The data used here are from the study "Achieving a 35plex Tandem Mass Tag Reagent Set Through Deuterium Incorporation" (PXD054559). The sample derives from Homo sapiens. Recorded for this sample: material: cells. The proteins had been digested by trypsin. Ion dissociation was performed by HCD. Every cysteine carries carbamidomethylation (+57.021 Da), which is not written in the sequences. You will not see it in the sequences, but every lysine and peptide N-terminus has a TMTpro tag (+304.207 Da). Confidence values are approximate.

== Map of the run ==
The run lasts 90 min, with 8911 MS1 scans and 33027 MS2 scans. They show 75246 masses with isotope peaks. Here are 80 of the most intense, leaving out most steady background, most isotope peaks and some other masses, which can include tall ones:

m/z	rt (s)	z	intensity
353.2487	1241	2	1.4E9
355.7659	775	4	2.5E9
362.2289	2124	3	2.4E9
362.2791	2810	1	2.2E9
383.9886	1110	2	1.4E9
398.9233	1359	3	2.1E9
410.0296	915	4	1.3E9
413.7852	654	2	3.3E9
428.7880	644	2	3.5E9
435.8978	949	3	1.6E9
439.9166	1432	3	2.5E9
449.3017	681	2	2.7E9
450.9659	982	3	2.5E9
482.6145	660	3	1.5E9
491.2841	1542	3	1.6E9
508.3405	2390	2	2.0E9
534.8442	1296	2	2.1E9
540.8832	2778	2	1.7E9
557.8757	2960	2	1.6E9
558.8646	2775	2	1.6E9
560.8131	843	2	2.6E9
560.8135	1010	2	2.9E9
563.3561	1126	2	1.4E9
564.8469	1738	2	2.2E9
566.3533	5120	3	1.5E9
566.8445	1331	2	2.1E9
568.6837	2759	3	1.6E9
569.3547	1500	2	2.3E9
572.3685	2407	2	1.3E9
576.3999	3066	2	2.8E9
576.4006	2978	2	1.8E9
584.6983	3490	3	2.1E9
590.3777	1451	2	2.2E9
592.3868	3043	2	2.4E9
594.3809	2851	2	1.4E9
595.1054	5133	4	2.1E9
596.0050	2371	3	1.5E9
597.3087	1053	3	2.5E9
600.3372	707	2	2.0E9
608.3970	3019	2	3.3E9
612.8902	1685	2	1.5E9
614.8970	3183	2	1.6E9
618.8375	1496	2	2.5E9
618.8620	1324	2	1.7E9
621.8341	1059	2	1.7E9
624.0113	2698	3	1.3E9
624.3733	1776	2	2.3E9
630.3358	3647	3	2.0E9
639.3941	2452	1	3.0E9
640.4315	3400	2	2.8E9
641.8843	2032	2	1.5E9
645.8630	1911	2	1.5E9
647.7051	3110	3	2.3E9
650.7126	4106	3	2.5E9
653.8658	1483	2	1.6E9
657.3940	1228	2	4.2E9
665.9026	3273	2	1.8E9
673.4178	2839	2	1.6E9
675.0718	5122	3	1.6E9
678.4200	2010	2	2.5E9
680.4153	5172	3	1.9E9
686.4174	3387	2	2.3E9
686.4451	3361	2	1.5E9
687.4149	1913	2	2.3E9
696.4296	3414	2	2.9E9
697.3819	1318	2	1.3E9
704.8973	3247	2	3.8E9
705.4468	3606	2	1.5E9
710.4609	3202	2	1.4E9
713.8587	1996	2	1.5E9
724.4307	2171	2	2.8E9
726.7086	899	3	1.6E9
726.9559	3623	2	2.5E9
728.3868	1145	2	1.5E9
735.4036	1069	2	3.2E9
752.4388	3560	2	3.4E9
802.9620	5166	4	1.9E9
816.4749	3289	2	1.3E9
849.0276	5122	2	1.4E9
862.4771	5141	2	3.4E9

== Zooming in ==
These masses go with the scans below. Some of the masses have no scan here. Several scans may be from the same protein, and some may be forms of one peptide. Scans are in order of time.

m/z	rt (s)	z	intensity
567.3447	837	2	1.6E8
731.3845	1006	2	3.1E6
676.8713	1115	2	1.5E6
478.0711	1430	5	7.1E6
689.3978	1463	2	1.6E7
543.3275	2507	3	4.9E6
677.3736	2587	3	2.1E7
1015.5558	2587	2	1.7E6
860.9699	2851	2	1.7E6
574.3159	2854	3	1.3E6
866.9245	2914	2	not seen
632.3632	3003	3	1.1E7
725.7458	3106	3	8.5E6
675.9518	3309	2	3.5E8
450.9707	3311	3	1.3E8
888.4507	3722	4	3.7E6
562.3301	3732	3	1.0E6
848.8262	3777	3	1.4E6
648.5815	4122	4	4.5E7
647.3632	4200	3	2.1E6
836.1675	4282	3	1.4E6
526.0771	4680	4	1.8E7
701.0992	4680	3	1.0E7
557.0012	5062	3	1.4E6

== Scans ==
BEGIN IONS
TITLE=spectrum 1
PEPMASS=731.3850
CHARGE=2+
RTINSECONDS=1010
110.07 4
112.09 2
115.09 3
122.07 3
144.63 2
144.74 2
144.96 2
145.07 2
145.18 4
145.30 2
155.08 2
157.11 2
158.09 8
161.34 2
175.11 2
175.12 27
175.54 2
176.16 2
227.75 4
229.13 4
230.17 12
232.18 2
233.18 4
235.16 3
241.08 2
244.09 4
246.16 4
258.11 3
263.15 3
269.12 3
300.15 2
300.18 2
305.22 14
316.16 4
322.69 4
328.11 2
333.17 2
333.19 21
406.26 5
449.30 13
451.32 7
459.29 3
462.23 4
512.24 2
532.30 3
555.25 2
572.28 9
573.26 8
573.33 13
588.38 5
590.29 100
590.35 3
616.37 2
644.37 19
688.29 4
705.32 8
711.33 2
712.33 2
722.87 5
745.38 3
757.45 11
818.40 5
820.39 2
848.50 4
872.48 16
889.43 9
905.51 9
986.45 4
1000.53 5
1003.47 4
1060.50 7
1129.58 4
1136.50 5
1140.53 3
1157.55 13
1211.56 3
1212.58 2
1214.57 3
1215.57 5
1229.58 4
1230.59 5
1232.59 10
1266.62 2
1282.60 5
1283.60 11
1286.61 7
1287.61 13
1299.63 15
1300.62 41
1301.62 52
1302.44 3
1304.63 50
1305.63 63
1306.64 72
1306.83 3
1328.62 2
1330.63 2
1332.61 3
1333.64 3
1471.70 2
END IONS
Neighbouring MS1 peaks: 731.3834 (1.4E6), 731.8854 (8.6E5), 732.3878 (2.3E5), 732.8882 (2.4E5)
Fragment assignments: 175.12 [y1], 246.16 [y2], 333.19 [y3], 462.23 [y4], 590.29 [y5], 705.32 [y6], 818.40 [y7], 889.43 [y8], 1003.47 [y9], 1060.50 [y10], 459.29 [b2], 573.33 [b3], 644.37 [b4], 757.45 [b5], 872.48 [b6], 1000.53 [b7], 1129.58 [b8], 157.11 [y1-H2O], 158.09 [y1-NH3], 229.13 [y2-NH3], 316.16 [y3-NH3], 572.28 [y5-H2O], 573.26 [y5-NH3], 688.29 [y6-NH3], 986.45 [y9-NH3], 616.37 [a4], 722.87 [prec-NH3^2+], 300.15 [int ALD], 112.09 [imm R-NH3], 305.22 [whole tag]
What it could be:
- PGNALDQESAR - very strong

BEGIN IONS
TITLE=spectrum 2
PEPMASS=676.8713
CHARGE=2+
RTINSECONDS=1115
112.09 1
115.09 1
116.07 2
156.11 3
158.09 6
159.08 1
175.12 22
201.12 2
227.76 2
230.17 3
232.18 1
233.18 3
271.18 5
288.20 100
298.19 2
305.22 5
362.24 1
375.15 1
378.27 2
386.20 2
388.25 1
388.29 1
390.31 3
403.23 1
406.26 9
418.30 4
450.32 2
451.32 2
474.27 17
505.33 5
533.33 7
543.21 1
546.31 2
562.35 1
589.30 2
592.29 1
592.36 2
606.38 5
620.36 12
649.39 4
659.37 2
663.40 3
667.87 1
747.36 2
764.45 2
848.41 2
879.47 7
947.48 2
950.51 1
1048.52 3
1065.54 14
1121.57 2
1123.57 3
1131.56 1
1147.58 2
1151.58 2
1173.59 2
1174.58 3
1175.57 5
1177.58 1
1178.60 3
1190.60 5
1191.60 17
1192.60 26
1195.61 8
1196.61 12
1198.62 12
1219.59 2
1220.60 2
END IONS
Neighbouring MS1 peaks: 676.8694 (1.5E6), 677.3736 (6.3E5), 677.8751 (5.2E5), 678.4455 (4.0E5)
Fragment assignments: 175.12 [y1], 288.20 [y2], 403.23 [y3], 474.27 [y4], 589.30 [y5], 747.36 [y7], 848.41 [y8], 947.48 [y9], 406.26 [b1], 505.33 [b2], 606.38 [b3], 663.40 [b4], 764.45 [b5], 879.47 [b6], 950.51 [b7], 1065.54 [b8], 158.09 [y1-NH3], 271.18 [y2-NH3], 386.20 [y3-NH3], 378.27 [a1], 667.87 [prec-H2O^2+], 159.08 [int TG], 201.12 [int VT], 375.15 [int TGTD], 112.09 [imm R-NH3], 305.22 [whole tag]
What it could be:
- TVTGTDADLR - very strong

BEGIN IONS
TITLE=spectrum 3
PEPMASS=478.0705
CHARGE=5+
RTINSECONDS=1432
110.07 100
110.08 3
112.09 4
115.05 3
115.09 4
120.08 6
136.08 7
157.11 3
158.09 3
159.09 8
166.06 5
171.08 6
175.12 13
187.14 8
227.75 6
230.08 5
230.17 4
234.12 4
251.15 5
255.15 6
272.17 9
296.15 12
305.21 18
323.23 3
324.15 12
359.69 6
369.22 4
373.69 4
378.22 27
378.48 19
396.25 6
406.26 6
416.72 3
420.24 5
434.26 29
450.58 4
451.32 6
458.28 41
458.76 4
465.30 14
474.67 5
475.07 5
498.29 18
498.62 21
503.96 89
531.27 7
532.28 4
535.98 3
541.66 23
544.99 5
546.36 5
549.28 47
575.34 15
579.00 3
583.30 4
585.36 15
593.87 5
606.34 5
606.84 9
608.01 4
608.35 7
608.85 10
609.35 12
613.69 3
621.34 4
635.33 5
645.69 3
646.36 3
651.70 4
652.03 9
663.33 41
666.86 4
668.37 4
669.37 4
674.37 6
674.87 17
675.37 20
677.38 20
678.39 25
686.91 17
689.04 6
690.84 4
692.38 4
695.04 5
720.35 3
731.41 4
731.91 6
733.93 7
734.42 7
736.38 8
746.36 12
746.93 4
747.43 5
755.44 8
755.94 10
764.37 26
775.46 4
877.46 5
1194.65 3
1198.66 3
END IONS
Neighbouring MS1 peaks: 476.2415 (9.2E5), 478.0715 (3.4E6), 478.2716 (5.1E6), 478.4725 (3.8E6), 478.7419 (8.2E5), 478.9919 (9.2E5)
Fragment assignments: 175.12 [y1], 272.17 [y2], 465.30 [y5^2+], 593.87 [y7^2+], 396.25 [y7^3+], 686.91 [y8^2+], 458.28 [y8^3+], 755.44 [y9^2+], 503.96 [y9^3+], 541.66 [y10^3+], 575.34 [y11^3+], 651.70 [y13^3+], 434.26 [b1], 549.28 [b2], 663.33 [b3], 764.37 [b4], 877.46 [b5], 157.11 [y1-H2O], 158.09 [y1-NH3], 255.15 [y2-NH3], 585.36 [y7-NH3^2+], 678.39 [y8-NH3^2+], 746.93 [y9-NH3^2+], 531.27 [b2-H2O], 746.36 [b4-H2O], 406.26 [a1], 635.33 [a3], 736.38 [a4], 474.67 [prec-NH3^5+], 230.08 [int DN], 251.15 [int IH], 296.15 [int HW-CO], 324.15 [int HW], 110.07 [imm H], 112.09 [imm R-NH3], 159.09 [imm W], 305.21 [whole tag], 652.03 [y13^3+ isotope], 747.43 [y9-NH3^2+ isotope], 755.94 [y9^2+ isotope]
What it could be:
- EDNTIHWTRPQKPR - very strong

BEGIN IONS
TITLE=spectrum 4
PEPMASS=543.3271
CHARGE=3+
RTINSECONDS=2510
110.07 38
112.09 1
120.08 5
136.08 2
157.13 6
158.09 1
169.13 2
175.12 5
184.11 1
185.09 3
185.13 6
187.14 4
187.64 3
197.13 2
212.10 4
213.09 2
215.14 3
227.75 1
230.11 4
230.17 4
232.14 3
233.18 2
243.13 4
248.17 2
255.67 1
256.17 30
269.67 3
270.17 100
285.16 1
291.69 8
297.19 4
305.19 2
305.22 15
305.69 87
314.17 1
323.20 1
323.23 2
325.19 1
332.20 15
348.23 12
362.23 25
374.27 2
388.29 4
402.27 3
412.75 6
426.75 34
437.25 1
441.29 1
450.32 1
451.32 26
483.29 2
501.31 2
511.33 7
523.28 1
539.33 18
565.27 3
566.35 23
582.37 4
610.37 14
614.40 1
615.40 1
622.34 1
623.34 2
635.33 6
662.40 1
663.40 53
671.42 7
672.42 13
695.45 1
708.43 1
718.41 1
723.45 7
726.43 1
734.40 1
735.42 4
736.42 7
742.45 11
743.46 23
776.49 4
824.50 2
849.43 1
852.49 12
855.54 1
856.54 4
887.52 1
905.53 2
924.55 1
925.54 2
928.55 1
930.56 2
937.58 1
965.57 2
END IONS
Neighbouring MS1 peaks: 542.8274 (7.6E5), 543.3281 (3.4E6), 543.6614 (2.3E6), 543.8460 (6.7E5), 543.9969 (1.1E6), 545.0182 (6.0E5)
Fragment assignments: 451.32 [y1], 566.35 [y2], 663.40 [y3], 332.20 [y3^2+], 776.49 [y4], 905.53 [y5], 402.27 [b1], 539.33 [b2], 270.17 [b2^2+], 610.37 [b3], 305.69 [b3^2+], 723.45 [b4], 362.23 [b4^2+], 852.49 [b5], 426.75 [b5^2+], 965.57 [b6], 483.29 [b6^2+], 323.20 [y3-H2O^2+], 887.52 [y5-H2O], 374.27 [a1], 511.33 [a2], 582.37 [a3], 695.45 [a4], 824.50 [a5], 937.58 [a6], 157.13 [int AL-CO], 185.09 [int PD-CO], 185.13 [int AL], 213.09 [int PD], 215.14 [int LE-CO], 243.13 [int LE], 314.17 [int ALE], 110.07 [imm H], 305.22 [whole tag]
What it could be:
- PHALELPDK - very strong

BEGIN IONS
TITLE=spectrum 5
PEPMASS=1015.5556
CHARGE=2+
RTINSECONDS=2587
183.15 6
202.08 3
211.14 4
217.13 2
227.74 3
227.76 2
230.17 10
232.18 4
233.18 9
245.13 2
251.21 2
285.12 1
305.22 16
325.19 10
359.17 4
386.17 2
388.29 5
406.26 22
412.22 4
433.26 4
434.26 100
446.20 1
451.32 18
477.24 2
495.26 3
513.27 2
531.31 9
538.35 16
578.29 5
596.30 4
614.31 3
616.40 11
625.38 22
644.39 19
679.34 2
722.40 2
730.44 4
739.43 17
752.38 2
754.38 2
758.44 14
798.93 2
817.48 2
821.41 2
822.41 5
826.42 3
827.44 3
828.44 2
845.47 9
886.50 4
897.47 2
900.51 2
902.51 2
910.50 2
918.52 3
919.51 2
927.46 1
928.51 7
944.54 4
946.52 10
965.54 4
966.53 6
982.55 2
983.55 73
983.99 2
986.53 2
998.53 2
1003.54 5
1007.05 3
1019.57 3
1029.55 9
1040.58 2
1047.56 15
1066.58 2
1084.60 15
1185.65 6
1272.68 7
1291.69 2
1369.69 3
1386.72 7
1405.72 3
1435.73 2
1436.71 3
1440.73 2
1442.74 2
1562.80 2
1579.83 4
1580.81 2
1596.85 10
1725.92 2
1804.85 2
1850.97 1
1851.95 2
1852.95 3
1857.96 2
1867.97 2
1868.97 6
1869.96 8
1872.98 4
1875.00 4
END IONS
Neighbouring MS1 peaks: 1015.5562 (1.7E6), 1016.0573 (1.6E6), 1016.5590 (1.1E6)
Fragment assignments: 451.32 [y1], 538.35 [y2], 625.38 [y3], 739.43 [y4], 886.50 [y5], 983.55 [y6], 1084.60 [y7], 1185.65 [y8], 1272.68 [y9], 1386.72 [y10], 1596.85 [y12], 798.93 [y12^2+], 434.26 [b1], 531.31 [b2], 644.39 [b3], 758.44 [b4], 845.47 [b5], 946.52 [b6], 1047.56 [b7], 1291.69 [b9], 1405.72 [b10], 722.40 [y4-NH3], 965.54 [y6-H2O], 966.53 [y6-NH3], 1066.58 [y7-H2O], 1369.69 [y10-NH3], 1579.83 [y12-NH3], 828.44 [b5-NH3], 928.51 [b6-H2O], 1029.55 [b7-H2O], 406.26 [a1], 616.40 [a3], 730.44 [a4], 817.48 [a5], 918.52 [a6], 1019.57 [a7], 1007.05 [prec-NH3^2+], 183.15 [int PI-CO], 202.08 [int NS], 211.14 [int PI], 217.13 [int PF-CO], 245.13 [int PF], 325.19 [int PIN], 359.17 [int PFN], 412.22 [int PINS], 446.20 [int PFNS], 513.27 [int PINST], 614.31 [int PINSTT], 305.22 [whole tag]
What it could be:
- EPINSTTPFNSSK - very strong

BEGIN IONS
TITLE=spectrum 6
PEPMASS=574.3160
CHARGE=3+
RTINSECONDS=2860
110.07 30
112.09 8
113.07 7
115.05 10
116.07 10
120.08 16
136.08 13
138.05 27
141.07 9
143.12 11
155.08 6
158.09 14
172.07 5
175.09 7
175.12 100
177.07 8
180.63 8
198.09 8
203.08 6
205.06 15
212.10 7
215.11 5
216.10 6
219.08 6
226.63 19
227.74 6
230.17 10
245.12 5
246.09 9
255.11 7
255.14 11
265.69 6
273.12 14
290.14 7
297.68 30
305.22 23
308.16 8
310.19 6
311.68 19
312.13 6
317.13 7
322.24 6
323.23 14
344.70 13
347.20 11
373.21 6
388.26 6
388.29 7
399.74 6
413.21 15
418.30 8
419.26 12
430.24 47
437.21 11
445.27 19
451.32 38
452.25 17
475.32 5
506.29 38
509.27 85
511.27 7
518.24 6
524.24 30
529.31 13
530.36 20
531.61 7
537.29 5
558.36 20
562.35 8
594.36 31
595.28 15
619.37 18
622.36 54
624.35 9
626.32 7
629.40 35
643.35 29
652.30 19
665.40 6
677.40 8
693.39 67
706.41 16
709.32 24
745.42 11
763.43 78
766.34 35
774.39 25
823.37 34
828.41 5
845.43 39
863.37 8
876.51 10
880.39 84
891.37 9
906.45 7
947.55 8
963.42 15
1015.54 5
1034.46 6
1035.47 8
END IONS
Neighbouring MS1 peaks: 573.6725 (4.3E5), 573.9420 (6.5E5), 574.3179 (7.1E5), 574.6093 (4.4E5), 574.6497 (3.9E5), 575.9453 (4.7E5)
Fragment assignments: 175.12 [y1], 430.24 [y4], 529.31 [y5], 643.35 [y6], 774.39 [y7], 845.43 [y8], 1015.54 [y10], 419.26 [b1], 506.29 [b2], 619.37 [b3], 706.41 [b4], 763.43 [b5], 876.51 [b6], 947.55 [b7], 158.09 [y1-NH3], 245.12 [y2-NH3], 413.21 [y4-NH3], 626.32 [y6-NH3], 828.41 [y8-NH3], 745.42 [b5-H2O], 317.13 [int AMN], 112.09 [imm R-NH3], 305.22 [whole tag]
What it could be:
- NSLSGIAMNVPASR - very strong

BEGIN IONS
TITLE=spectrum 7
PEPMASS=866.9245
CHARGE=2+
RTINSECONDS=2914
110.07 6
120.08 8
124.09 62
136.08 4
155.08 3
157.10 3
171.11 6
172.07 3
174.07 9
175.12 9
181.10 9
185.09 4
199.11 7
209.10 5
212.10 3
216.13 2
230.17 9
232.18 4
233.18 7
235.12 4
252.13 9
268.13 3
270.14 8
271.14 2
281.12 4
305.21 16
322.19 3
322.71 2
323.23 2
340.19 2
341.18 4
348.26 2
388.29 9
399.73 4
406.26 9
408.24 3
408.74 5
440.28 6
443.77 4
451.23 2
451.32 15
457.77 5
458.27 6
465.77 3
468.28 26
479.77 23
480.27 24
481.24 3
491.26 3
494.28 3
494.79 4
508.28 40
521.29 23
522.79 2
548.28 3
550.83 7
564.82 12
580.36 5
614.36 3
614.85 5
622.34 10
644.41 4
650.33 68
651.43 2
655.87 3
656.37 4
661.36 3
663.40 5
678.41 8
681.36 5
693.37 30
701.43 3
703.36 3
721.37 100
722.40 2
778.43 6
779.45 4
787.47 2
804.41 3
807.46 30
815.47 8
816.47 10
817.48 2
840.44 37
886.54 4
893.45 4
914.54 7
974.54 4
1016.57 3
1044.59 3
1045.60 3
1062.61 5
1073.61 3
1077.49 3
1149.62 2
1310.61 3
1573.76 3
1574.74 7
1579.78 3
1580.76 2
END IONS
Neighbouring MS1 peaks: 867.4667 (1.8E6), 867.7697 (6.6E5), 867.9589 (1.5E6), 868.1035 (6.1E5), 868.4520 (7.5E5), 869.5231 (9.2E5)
Fragment assignments: none
What it could be: unassigned

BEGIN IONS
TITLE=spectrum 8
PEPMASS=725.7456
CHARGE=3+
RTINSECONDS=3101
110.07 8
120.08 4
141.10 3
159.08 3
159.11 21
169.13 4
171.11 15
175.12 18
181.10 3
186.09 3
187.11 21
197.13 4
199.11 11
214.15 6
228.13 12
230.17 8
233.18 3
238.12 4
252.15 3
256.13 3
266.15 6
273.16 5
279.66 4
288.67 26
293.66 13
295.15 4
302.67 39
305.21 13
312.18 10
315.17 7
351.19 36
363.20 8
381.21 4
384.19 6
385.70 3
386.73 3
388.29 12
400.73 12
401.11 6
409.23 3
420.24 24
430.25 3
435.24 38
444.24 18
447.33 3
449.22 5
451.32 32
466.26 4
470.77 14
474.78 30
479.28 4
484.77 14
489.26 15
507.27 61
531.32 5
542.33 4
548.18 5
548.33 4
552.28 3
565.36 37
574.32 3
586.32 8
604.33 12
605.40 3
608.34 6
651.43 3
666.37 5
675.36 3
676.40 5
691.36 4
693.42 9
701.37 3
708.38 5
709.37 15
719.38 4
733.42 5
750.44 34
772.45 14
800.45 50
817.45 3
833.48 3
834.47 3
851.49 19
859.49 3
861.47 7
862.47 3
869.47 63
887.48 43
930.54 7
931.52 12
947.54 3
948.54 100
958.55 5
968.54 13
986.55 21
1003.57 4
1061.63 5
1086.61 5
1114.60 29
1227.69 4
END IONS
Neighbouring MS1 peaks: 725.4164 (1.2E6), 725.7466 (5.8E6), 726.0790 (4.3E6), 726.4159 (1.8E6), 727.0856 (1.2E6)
Fragment assignments: 451.32 [y1], 565.36 [y2], 693.42 [y3], 750.44 [y4], 851.49 [y5], 948.54 [y6], 474.78 [y6^2+], 1061.63 [y7], 531.32 [y7^2+], 420.24 [b1], 507.27 [b2], 604.33 [b3], 701.37 [b4], 800.45 [b5], 887.48 [b6], 986.55 [b7], 1114.60 [b8], 1227.69 [b9], 548.33 [y2-NH3], 676.40 [y3-NH3], 733.42 [y4-NH3], 833.48 [y5-H2O], 930.54 [y6-H2O], 931.52 [y6-NH3], 466.26 [y6-NH3^2+], 489.26 [b2-H2O], 586.32 [b3-H2O], 869.47 [b6-H2O], 968.54 [b7-H2O], 479.28 [a2], 772.45 [a5], 859.49 [a6], 958.55 [a7], 1086.61 [a8], 159.08 [int TG], 159.11 [int VS-CO], 169.13 [int PV-CO], 171.11 [int PT-CO], 181.10 [int PT-H2O], 186.09 [int GQ], 187.11 [int VS], 197.13 [int PV], 199.11 [int PT], 228.13 [int VQ], 238.12 [int PTG-H2O], 256.13 [int PTG], 315.17 [int SVQ], 381.21 [int SPPV], 384.19 [int PTGQ], 608.34 [int PPVSVQ], 305.21 [whole tag]
What it could be:
- DSPPVSVQIPTGQNK - very strong

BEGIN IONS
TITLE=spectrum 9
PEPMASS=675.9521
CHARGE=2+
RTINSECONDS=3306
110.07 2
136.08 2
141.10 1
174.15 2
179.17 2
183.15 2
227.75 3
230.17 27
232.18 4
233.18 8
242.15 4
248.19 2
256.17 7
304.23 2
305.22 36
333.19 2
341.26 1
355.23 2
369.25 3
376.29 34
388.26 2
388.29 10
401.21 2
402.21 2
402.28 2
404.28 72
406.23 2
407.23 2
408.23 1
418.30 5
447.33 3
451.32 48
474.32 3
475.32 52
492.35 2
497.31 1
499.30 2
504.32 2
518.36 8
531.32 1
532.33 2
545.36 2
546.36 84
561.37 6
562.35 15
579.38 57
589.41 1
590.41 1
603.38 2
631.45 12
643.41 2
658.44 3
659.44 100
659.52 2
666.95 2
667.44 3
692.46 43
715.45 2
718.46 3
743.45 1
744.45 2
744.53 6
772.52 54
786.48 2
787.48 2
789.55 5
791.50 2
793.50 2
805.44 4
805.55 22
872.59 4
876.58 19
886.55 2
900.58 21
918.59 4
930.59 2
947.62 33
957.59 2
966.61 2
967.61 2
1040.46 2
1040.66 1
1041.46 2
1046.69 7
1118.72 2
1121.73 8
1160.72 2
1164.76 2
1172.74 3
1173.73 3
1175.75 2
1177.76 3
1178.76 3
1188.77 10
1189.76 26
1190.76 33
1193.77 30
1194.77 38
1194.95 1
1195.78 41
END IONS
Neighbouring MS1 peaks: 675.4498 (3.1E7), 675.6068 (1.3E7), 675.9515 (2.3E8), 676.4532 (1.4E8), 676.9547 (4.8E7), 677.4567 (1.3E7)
Fragment assignments: 451.32 [y1], 579.38 [y2], 692.46 [y3], 805.55 [y4], 876.58 [y5], 947.62 [y6], 404.28 [b1], 475.32 [b2], 546.36 [b3], 659.44 [b4], 772.52 [b5], 900.58 [b6], 561.37 [y2-H2O], 562.35 [y2-NH3], 930.59 [y6-NH3], 376.29 [a1], 447.33 [a2], 518.36 [a3], 631.45 [a4], 744.53 [a5], 872.59 [a6], 666.95 [prec-H2O^2+], 667.44 [prec-NH3^2+], 242.15 [int IQ], 256.17 [int AAL], 355.23 [int LIQ], 369.25 [int AALI], 305.22 [whole tag]
What it could be:
- VAALIQK - strong
- VAALLQK - very weak
The I/L forms fit the peaks equally well.

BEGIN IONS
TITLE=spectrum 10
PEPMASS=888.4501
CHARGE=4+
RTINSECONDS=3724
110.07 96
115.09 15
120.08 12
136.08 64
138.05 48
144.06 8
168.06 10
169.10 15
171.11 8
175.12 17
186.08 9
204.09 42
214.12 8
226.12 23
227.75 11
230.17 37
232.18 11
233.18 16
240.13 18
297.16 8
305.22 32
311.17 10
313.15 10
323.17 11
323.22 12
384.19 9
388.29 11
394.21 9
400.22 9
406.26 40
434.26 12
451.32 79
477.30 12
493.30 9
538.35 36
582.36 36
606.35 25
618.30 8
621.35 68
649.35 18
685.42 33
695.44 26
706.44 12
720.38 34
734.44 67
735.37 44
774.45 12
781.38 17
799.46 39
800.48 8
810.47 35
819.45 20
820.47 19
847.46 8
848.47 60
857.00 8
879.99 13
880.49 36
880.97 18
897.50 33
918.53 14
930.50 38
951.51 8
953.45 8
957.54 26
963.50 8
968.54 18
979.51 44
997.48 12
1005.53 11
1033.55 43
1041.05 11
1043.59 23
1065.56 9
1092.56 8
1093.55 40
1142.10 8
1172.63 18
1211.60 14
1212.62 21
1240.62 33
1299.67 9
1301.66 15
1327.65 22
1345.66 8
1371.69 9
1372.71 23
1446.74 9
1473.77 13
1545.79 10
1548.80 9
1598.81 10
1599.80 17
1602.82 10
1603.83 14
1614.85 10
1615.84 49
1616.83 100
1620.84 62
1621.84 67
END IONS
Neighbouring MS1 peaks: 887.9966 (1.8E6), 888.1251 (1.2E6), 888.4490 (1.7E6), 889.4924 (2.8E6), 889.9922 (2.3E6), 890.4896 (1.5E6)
Fragment assignments: 451.32 [y1], 582.36 [y2], 695.44 [y3], 810.47 [y4], 957.54 [y5], 1327.65 [y20^2+], 406.26 [b1], 493.30 [b2], 621.35 [b3], 734.44 [b4], 897.50 [b5], 968.54 [b6], 951.51 [b6-NH3], 706.44 [a4], 110.07 [imm H], 120.08 [imm F], 136.08 [imm Y], 305.22 [whole tag]
What it could be:
- TSQIYAQDENATHTQLYTSHFDLMK - very strong

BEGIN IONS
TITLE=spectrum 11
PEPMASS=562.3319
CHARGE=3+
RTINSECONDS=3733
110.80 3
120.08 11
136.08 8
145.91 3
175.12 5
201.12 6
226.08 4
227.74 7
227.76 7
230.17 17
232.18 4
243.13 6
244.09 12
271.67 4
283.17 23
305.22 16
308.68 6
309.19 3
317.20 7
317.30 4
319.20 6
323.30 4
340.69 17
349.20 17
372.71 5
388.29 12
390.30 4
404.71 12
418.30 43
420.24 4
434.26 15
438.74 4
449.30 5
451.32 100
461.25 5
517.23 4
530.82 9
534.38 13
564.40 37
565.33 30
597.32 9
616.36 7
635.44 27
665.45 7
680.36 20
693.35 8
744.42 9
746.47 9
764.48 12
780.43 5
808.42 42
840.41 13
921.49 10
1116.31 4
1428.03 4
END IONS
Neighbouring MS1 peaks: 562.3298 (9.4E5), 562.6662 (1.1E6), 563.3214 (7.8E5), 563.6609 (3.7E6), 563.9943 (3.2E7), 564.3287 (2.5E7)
Fragment assignments: 451.32 [y1], 564.40 [y2], 635.44 [y3], 764.48 [y4], 418.30 [b1], 565.33 [b2], 680.36 [b3], 808.42 [b4], 746.47 [y4-H2O], 616.36 [b3-CH4SO], 744.42 [b4-CH4SO], 390.30 [a1], 780.43 [a4], 243.13 [int LE], 244.09 [int DQ], 305.22 [whole tag]
What it could be:
- LM[Oxidation]DQLEALK - very strong

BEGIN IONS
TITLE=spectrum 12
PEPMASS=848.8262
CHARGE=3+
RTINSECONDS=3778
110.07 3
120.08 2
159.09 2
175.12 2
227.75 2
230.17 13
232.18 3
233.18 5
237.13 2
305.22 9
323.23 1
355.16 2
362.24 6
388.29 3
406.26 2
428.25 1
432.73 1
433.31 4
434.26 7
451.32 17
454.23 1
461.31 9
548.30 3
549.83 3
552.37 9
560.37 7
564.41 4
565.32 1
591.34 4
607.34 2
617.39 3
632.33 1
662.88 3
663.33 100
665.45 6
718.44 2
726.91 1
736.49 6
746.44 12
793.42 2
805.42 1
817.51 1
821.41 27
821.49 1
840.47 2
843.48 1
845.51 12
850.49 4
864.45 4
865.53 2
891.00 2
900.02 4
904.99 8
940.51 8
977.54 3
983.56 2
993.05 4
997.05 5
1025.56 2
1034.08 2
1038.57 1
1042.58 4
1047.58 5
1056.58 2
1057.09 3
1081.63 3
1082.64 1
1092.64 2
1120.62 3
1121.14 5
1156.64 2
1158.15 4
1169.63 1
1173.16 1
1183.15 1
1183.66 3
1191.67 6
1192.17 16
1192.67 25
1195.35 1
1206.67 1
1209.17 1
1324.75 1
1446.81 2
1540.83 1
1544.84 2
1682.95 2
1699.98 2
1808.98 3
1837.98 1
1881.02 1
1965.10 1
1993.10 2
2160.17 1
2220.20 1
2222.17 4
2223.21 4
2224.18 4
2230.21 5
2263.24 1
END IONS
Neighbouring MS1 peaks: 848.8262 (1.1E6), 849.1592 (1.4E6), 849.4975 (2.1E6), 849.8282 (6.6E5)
Fragment assignments: 451.32 [y1], 552.37 [y2], 665.45 [y3], 736.49 [y4], 865.53 [y5], 1446.81 [y10], 1699.98 [y12], 850.49 [y12^2+], 900.02 [y13^2+], 993.05 [y15^2+], 1042.58 [y16^2+], 362.24 [b1], 461.31 [b2], 560.37 [b3], 617.39 [b4], 746.44 [b5], 845.51 [b6], 549.83 [b8^2+], 1324.75 [b10], 662.88 [b10^2+], 726.91 [b11^2+], 840.47 [b13^2+], 1808.98 [b14], 904.99 [b14^2+], 940.51 [b15^2+], 1993.10 [b16], 997.05 [b16^2+], 1047.58 [b17^2+], 1682.95 [y12-NH3], 1034.08 [y16-NH3^2+], 1081.63 [b8-NH3], 1038.57 [b17-H2O^2+], 433.31 [a2], 718.44 [a5], 817.51 [a6], 355.16 [int PEQ], 454.23 [int PEQV], 305.22 [whole tag]
What it could be:
- GVVGEVPRPEQVQEALTK - very strong

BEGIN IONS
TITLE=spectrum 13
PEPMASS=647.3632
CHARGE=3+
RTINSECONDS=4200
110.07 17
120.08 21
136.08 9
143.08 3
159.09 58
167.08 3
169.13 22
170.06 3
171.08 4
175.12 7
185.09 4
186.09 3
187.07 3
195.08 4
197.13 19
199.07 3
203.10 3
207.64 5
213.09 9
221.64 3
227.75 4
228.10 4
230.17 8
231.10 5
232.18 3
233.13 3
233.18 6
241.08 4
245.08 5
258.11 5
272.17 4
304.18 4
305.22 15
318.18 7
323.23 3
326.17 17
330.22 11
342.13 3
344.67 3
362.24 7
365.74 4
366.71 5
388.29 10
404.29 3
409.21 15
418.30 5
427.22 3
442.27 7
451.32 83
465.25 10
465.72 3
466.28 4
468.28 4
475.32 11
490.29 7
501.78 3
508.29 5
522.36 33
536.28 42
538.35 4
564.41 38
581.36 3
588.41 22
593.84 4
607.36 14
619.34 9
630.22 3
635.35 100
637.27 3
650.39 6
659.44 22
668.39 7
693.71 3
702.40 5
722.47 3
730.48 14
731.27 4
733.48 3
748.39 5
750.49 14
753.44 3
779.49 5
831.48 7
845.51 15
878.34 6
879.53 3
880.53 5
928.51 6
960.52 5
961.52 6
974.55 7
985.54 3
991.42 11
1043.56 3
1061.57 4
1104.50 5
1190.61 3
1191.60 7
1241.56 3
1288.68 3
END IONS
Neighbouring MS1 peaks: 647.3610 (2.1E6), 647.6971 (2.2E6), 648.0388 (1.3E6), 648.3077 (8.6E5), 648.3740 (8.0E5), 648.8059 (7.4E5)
Fragment assignments: 451.32 [y1], 564.41 [y2], 750.49 [y3], 879.53 [y4], 465.25 [b1], 536.28 [b2], 635.35 [b3], 831.48 [b5], 960.52 [b6], 1061.57 [b7], 1190.61 [b8], 508.29 [a2], 607.36 [a3], 169.13 [int VP-CO], 197.13 [int VP], 203.10 [int ET-CO], 213.09 [int ET-H2O], 231.10 [int ET], 326.17 [int PVE], 427.22 [int PVET], 159.09 [imm W], 305.22 [whole tag], 961.52 [b6 isotope]
What it could be:
- CAVPVETEWLK - very strong

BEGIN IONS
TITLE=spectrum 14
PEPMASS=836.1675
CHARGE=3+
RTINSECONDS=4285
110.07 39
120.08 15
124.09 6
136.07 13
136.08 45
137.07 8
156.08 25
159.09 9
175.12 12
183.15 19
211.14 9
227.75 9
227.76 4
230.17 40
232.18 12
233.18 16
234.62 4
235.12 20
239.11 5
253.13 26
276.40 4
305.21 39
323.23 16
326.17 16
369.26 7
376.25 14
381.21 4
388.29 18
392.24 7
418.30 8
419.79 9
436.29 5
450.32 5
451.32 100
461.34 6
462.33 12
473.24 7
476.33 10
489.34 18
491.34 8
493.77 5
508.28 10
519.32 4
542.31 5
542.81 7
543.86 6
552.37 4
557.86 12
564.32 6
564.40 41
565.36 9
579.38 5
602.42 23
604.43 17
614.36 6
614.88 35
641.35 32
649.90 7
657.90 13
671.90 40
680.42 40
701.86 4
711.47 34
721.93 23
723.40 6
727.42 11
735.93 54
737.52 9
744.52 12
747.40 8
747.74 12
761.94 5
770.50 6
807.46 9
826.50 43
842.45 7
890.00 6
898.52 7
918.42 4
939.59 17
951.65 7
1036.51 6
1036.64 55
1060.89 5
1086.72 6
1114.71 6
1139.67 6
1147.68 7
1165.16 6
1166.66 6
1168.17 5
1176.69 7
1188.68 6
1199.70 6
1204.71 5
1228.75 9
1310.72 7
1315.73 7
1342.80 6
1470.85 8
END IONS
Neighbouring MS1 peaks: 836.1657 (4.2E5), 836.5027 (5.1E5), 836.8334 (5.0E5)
Fragment assignments: 451.32 [y1], 564.40 [y2], 711.47 [y3], 826.50 [y4], 939.59 [y5], 1036.64 [y6], 369.26 [b1^2+], 419.79 [b2^2+], 951.65 [b3], 476.33 [b3^2+], 1114.71 [b4], 557.86 [b4^2+], 1228.75 [b5], 614.88 [b5^2+], 1342.80 [b6], 671.90 [b6^2+], 1470.85 [b7], 735.93 [b7^2+], 898.52 [b10^2+], 727.42 [b7-NH3^2+], 890.00 [b10-NH3^2+], 1086.72 [a4], 183.15 [int PI-CO], 211.14 [int PI], 326.17 [int PID], 473.24 [int PIDF], 120.08 [imm F], 136.08 [imm Y], 305.21 [whole tag]
What it could be:
- KTLYNNQPIDFLK - very strong

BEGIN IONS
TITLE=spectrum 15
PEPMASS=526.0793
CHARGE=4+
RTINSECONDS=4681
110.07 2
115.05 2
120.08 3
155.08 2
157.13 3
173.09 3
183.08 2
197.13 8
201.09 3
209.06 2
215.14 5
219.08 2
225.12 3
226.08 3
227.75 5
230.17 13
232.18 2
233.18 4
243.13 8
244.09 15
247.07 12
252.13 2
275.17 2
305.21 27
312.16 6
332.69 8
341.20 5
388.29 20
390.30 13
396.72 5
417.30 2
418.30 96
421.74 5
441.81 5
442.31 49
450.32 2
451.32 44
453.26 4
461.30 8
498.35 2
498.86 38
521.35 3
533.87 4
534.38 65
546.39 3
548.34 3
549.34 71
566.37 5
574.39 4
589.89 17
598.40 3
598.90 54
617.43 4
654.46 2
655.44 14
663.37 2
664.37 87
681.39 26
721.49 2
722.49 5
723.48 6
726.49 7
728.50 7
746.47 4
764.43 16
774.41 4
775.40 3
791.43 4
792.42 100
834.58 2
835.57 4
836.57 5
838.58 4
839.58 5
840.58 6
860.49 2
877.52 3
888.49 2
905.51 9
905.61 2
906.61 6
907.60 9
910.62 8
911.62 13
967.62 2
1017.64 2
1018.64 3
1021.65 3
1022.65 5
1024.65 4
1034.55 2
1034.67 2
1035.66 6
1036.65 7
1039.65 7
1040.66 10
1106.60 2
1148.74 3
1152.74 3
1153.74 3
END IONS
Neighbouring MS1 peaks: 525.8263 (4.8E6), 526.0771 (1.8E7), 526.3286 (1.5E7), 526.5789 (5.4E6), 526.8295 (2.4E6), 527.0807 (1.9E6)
Fragment assignments: 451.32 [y1], 442.31 [y2^2+], 498.86 [y3^2+], 534.38 [y4^2+], 598.90 [y5^2+], 655.44 [y6^2+], 418.30 [b1], 549.34 [b2], 664.37 [b3], 792.42 [b4], 905.51 [b5], 1034.55 [b6], 589.89 [y5-H2O^2+], 774.41 [b4-H2O], 775.40 [b4-NH3], 888.49 [b5-NH3], 390.30 [a1], 521.35 [a2], 764.43 [a4], 877.52 [a5], 173.09 [int EA-CO], 183.08 [int EA-H2O], 201.09 [int EA], 215.14 [int LE-CO], 219.08 [int MD-CO], 225.12 [int LE-H2O], 243.13 [int LE], 244.09 [int DQ], 247.07 [int MD], 546.39 [int LK], 617.43 [int ALK], 746.47 [int EALK], 305.21 [whole tag]
What it could be:
- LMDQLEALKK - very strong

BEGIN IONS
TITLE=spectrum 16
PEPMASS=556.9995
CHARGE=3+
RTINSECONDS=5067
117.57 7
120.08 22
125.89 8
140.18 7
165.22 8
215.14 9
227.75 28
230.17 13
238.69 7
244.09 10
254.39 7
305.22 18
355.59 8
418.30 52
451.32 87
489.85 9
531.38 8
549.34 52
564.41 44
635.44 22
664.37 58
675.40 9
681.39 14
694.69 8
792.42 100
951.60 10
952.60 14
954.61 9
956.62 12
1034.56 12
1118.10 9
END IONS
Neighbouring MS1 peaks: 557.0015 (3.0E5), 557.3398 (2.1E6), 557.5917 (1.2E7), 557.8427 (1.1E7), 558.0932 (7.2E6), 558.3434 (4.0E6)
Compared with scan 11, this peptide measures about 16.00 Da lighter. Recurring here: scan 11's b1, y1, y2 and y3. Moved by the same mass: that scan's b2 to 549.34, b3 to 664.37, b4 to 792.42.
Fragment assignments: 451.32 [y1], 564.41 [y2], 635.44 [y3], 418.30 [b1], 549.34 [b2], 664.37 [b3], 792.42 [b4], 1034.56 [b6], 244.09 [int DQ], 305.22 [whole tag]
What it could be:
- LMDQLEALK - very strong

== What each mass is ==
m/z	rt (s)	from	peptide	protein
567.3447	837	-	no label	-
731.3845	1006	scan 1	PGNALDQESAR	DIS3
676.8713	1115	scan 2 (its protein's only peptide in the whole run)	TVTGTDADLR	TAF1L (or a close relative) (rests on one peptide)
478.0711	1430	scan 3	EDNTIHWTRPQKPR	A2M of Bos taurus, a contaminant
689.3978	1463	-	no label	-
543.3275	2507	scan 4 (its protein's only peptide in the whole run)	PHALELPDK	RPL7L1 (rests on one peptide)
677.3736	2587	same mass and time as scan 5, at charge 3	EPINSTTPFNSSK	AHCTF1
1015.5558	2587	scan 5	EPINSTTPFNSSK	AHCTF1
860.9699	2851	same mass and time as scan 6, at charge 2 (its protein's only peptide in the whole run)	NSLSGIAMNVPASR	UBN2 (rests on one peptide)
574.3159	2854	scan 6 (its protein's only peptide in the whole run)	NSLSGIAMNVPASR	UBN2 (rests on one peptide)
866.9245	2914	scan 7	no label	-
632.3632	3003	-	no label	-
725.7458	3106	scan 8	DSPPVSVQIPTGQNK	ESPL1
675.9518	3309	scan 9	VAALIQK	BLMH (or a close relative)
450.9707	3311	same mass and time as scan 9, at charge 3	VAALIQK	BLMH (or a close relative)
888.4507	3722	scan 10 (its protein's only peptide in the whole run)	TSQIYAQDENATHTQLYTSHFDLMK	EP400 (rests on one peptide)
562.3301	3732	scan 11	LM[Oxidation]DQLEALK	VTA1
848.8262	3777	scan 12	GVVGEVPRPEQVQEALTK	ESPL1
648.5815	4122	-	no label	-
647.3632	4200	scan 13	CAVPVETEWLK	AHCTF1
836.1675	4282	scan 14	KTLYNNQPIDFLK	BLMH
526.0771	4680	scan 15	LMDQLEALKK	VTA1
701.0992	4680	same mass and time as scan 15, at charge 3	LMDQLEALKK	VTA1
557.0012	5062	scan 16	LMDQLEALK	VTA1

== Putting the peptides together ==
- Scans 5 and 13: 2 peptides of Protein ELYS (AHCTF1, Q8WYP5). These scans cover residues 1070-1082 and 1261-1271 of its 2266 residues.
- Scans 8 and 12: 2 peptides of Separin (ESPL1, Q14674). These scans cover residues 1733-1747 and 1977-1994 of its 2120 residues.
- Scans 9 and 14: 2 peptides of Bleomycin hydrolase (BLMH, Q13867). These scans cover residues 11-17 and 297-309 of its 455 residues. 1 of the peptides could also come from a close relative.
- Scans 11, 15 and 16: 2 peptides of Vacuolar protein sorting-associated protein VTA1 homolog (VTA1, Q9NP79). These scans cover residues 63-72 of its 307 residues.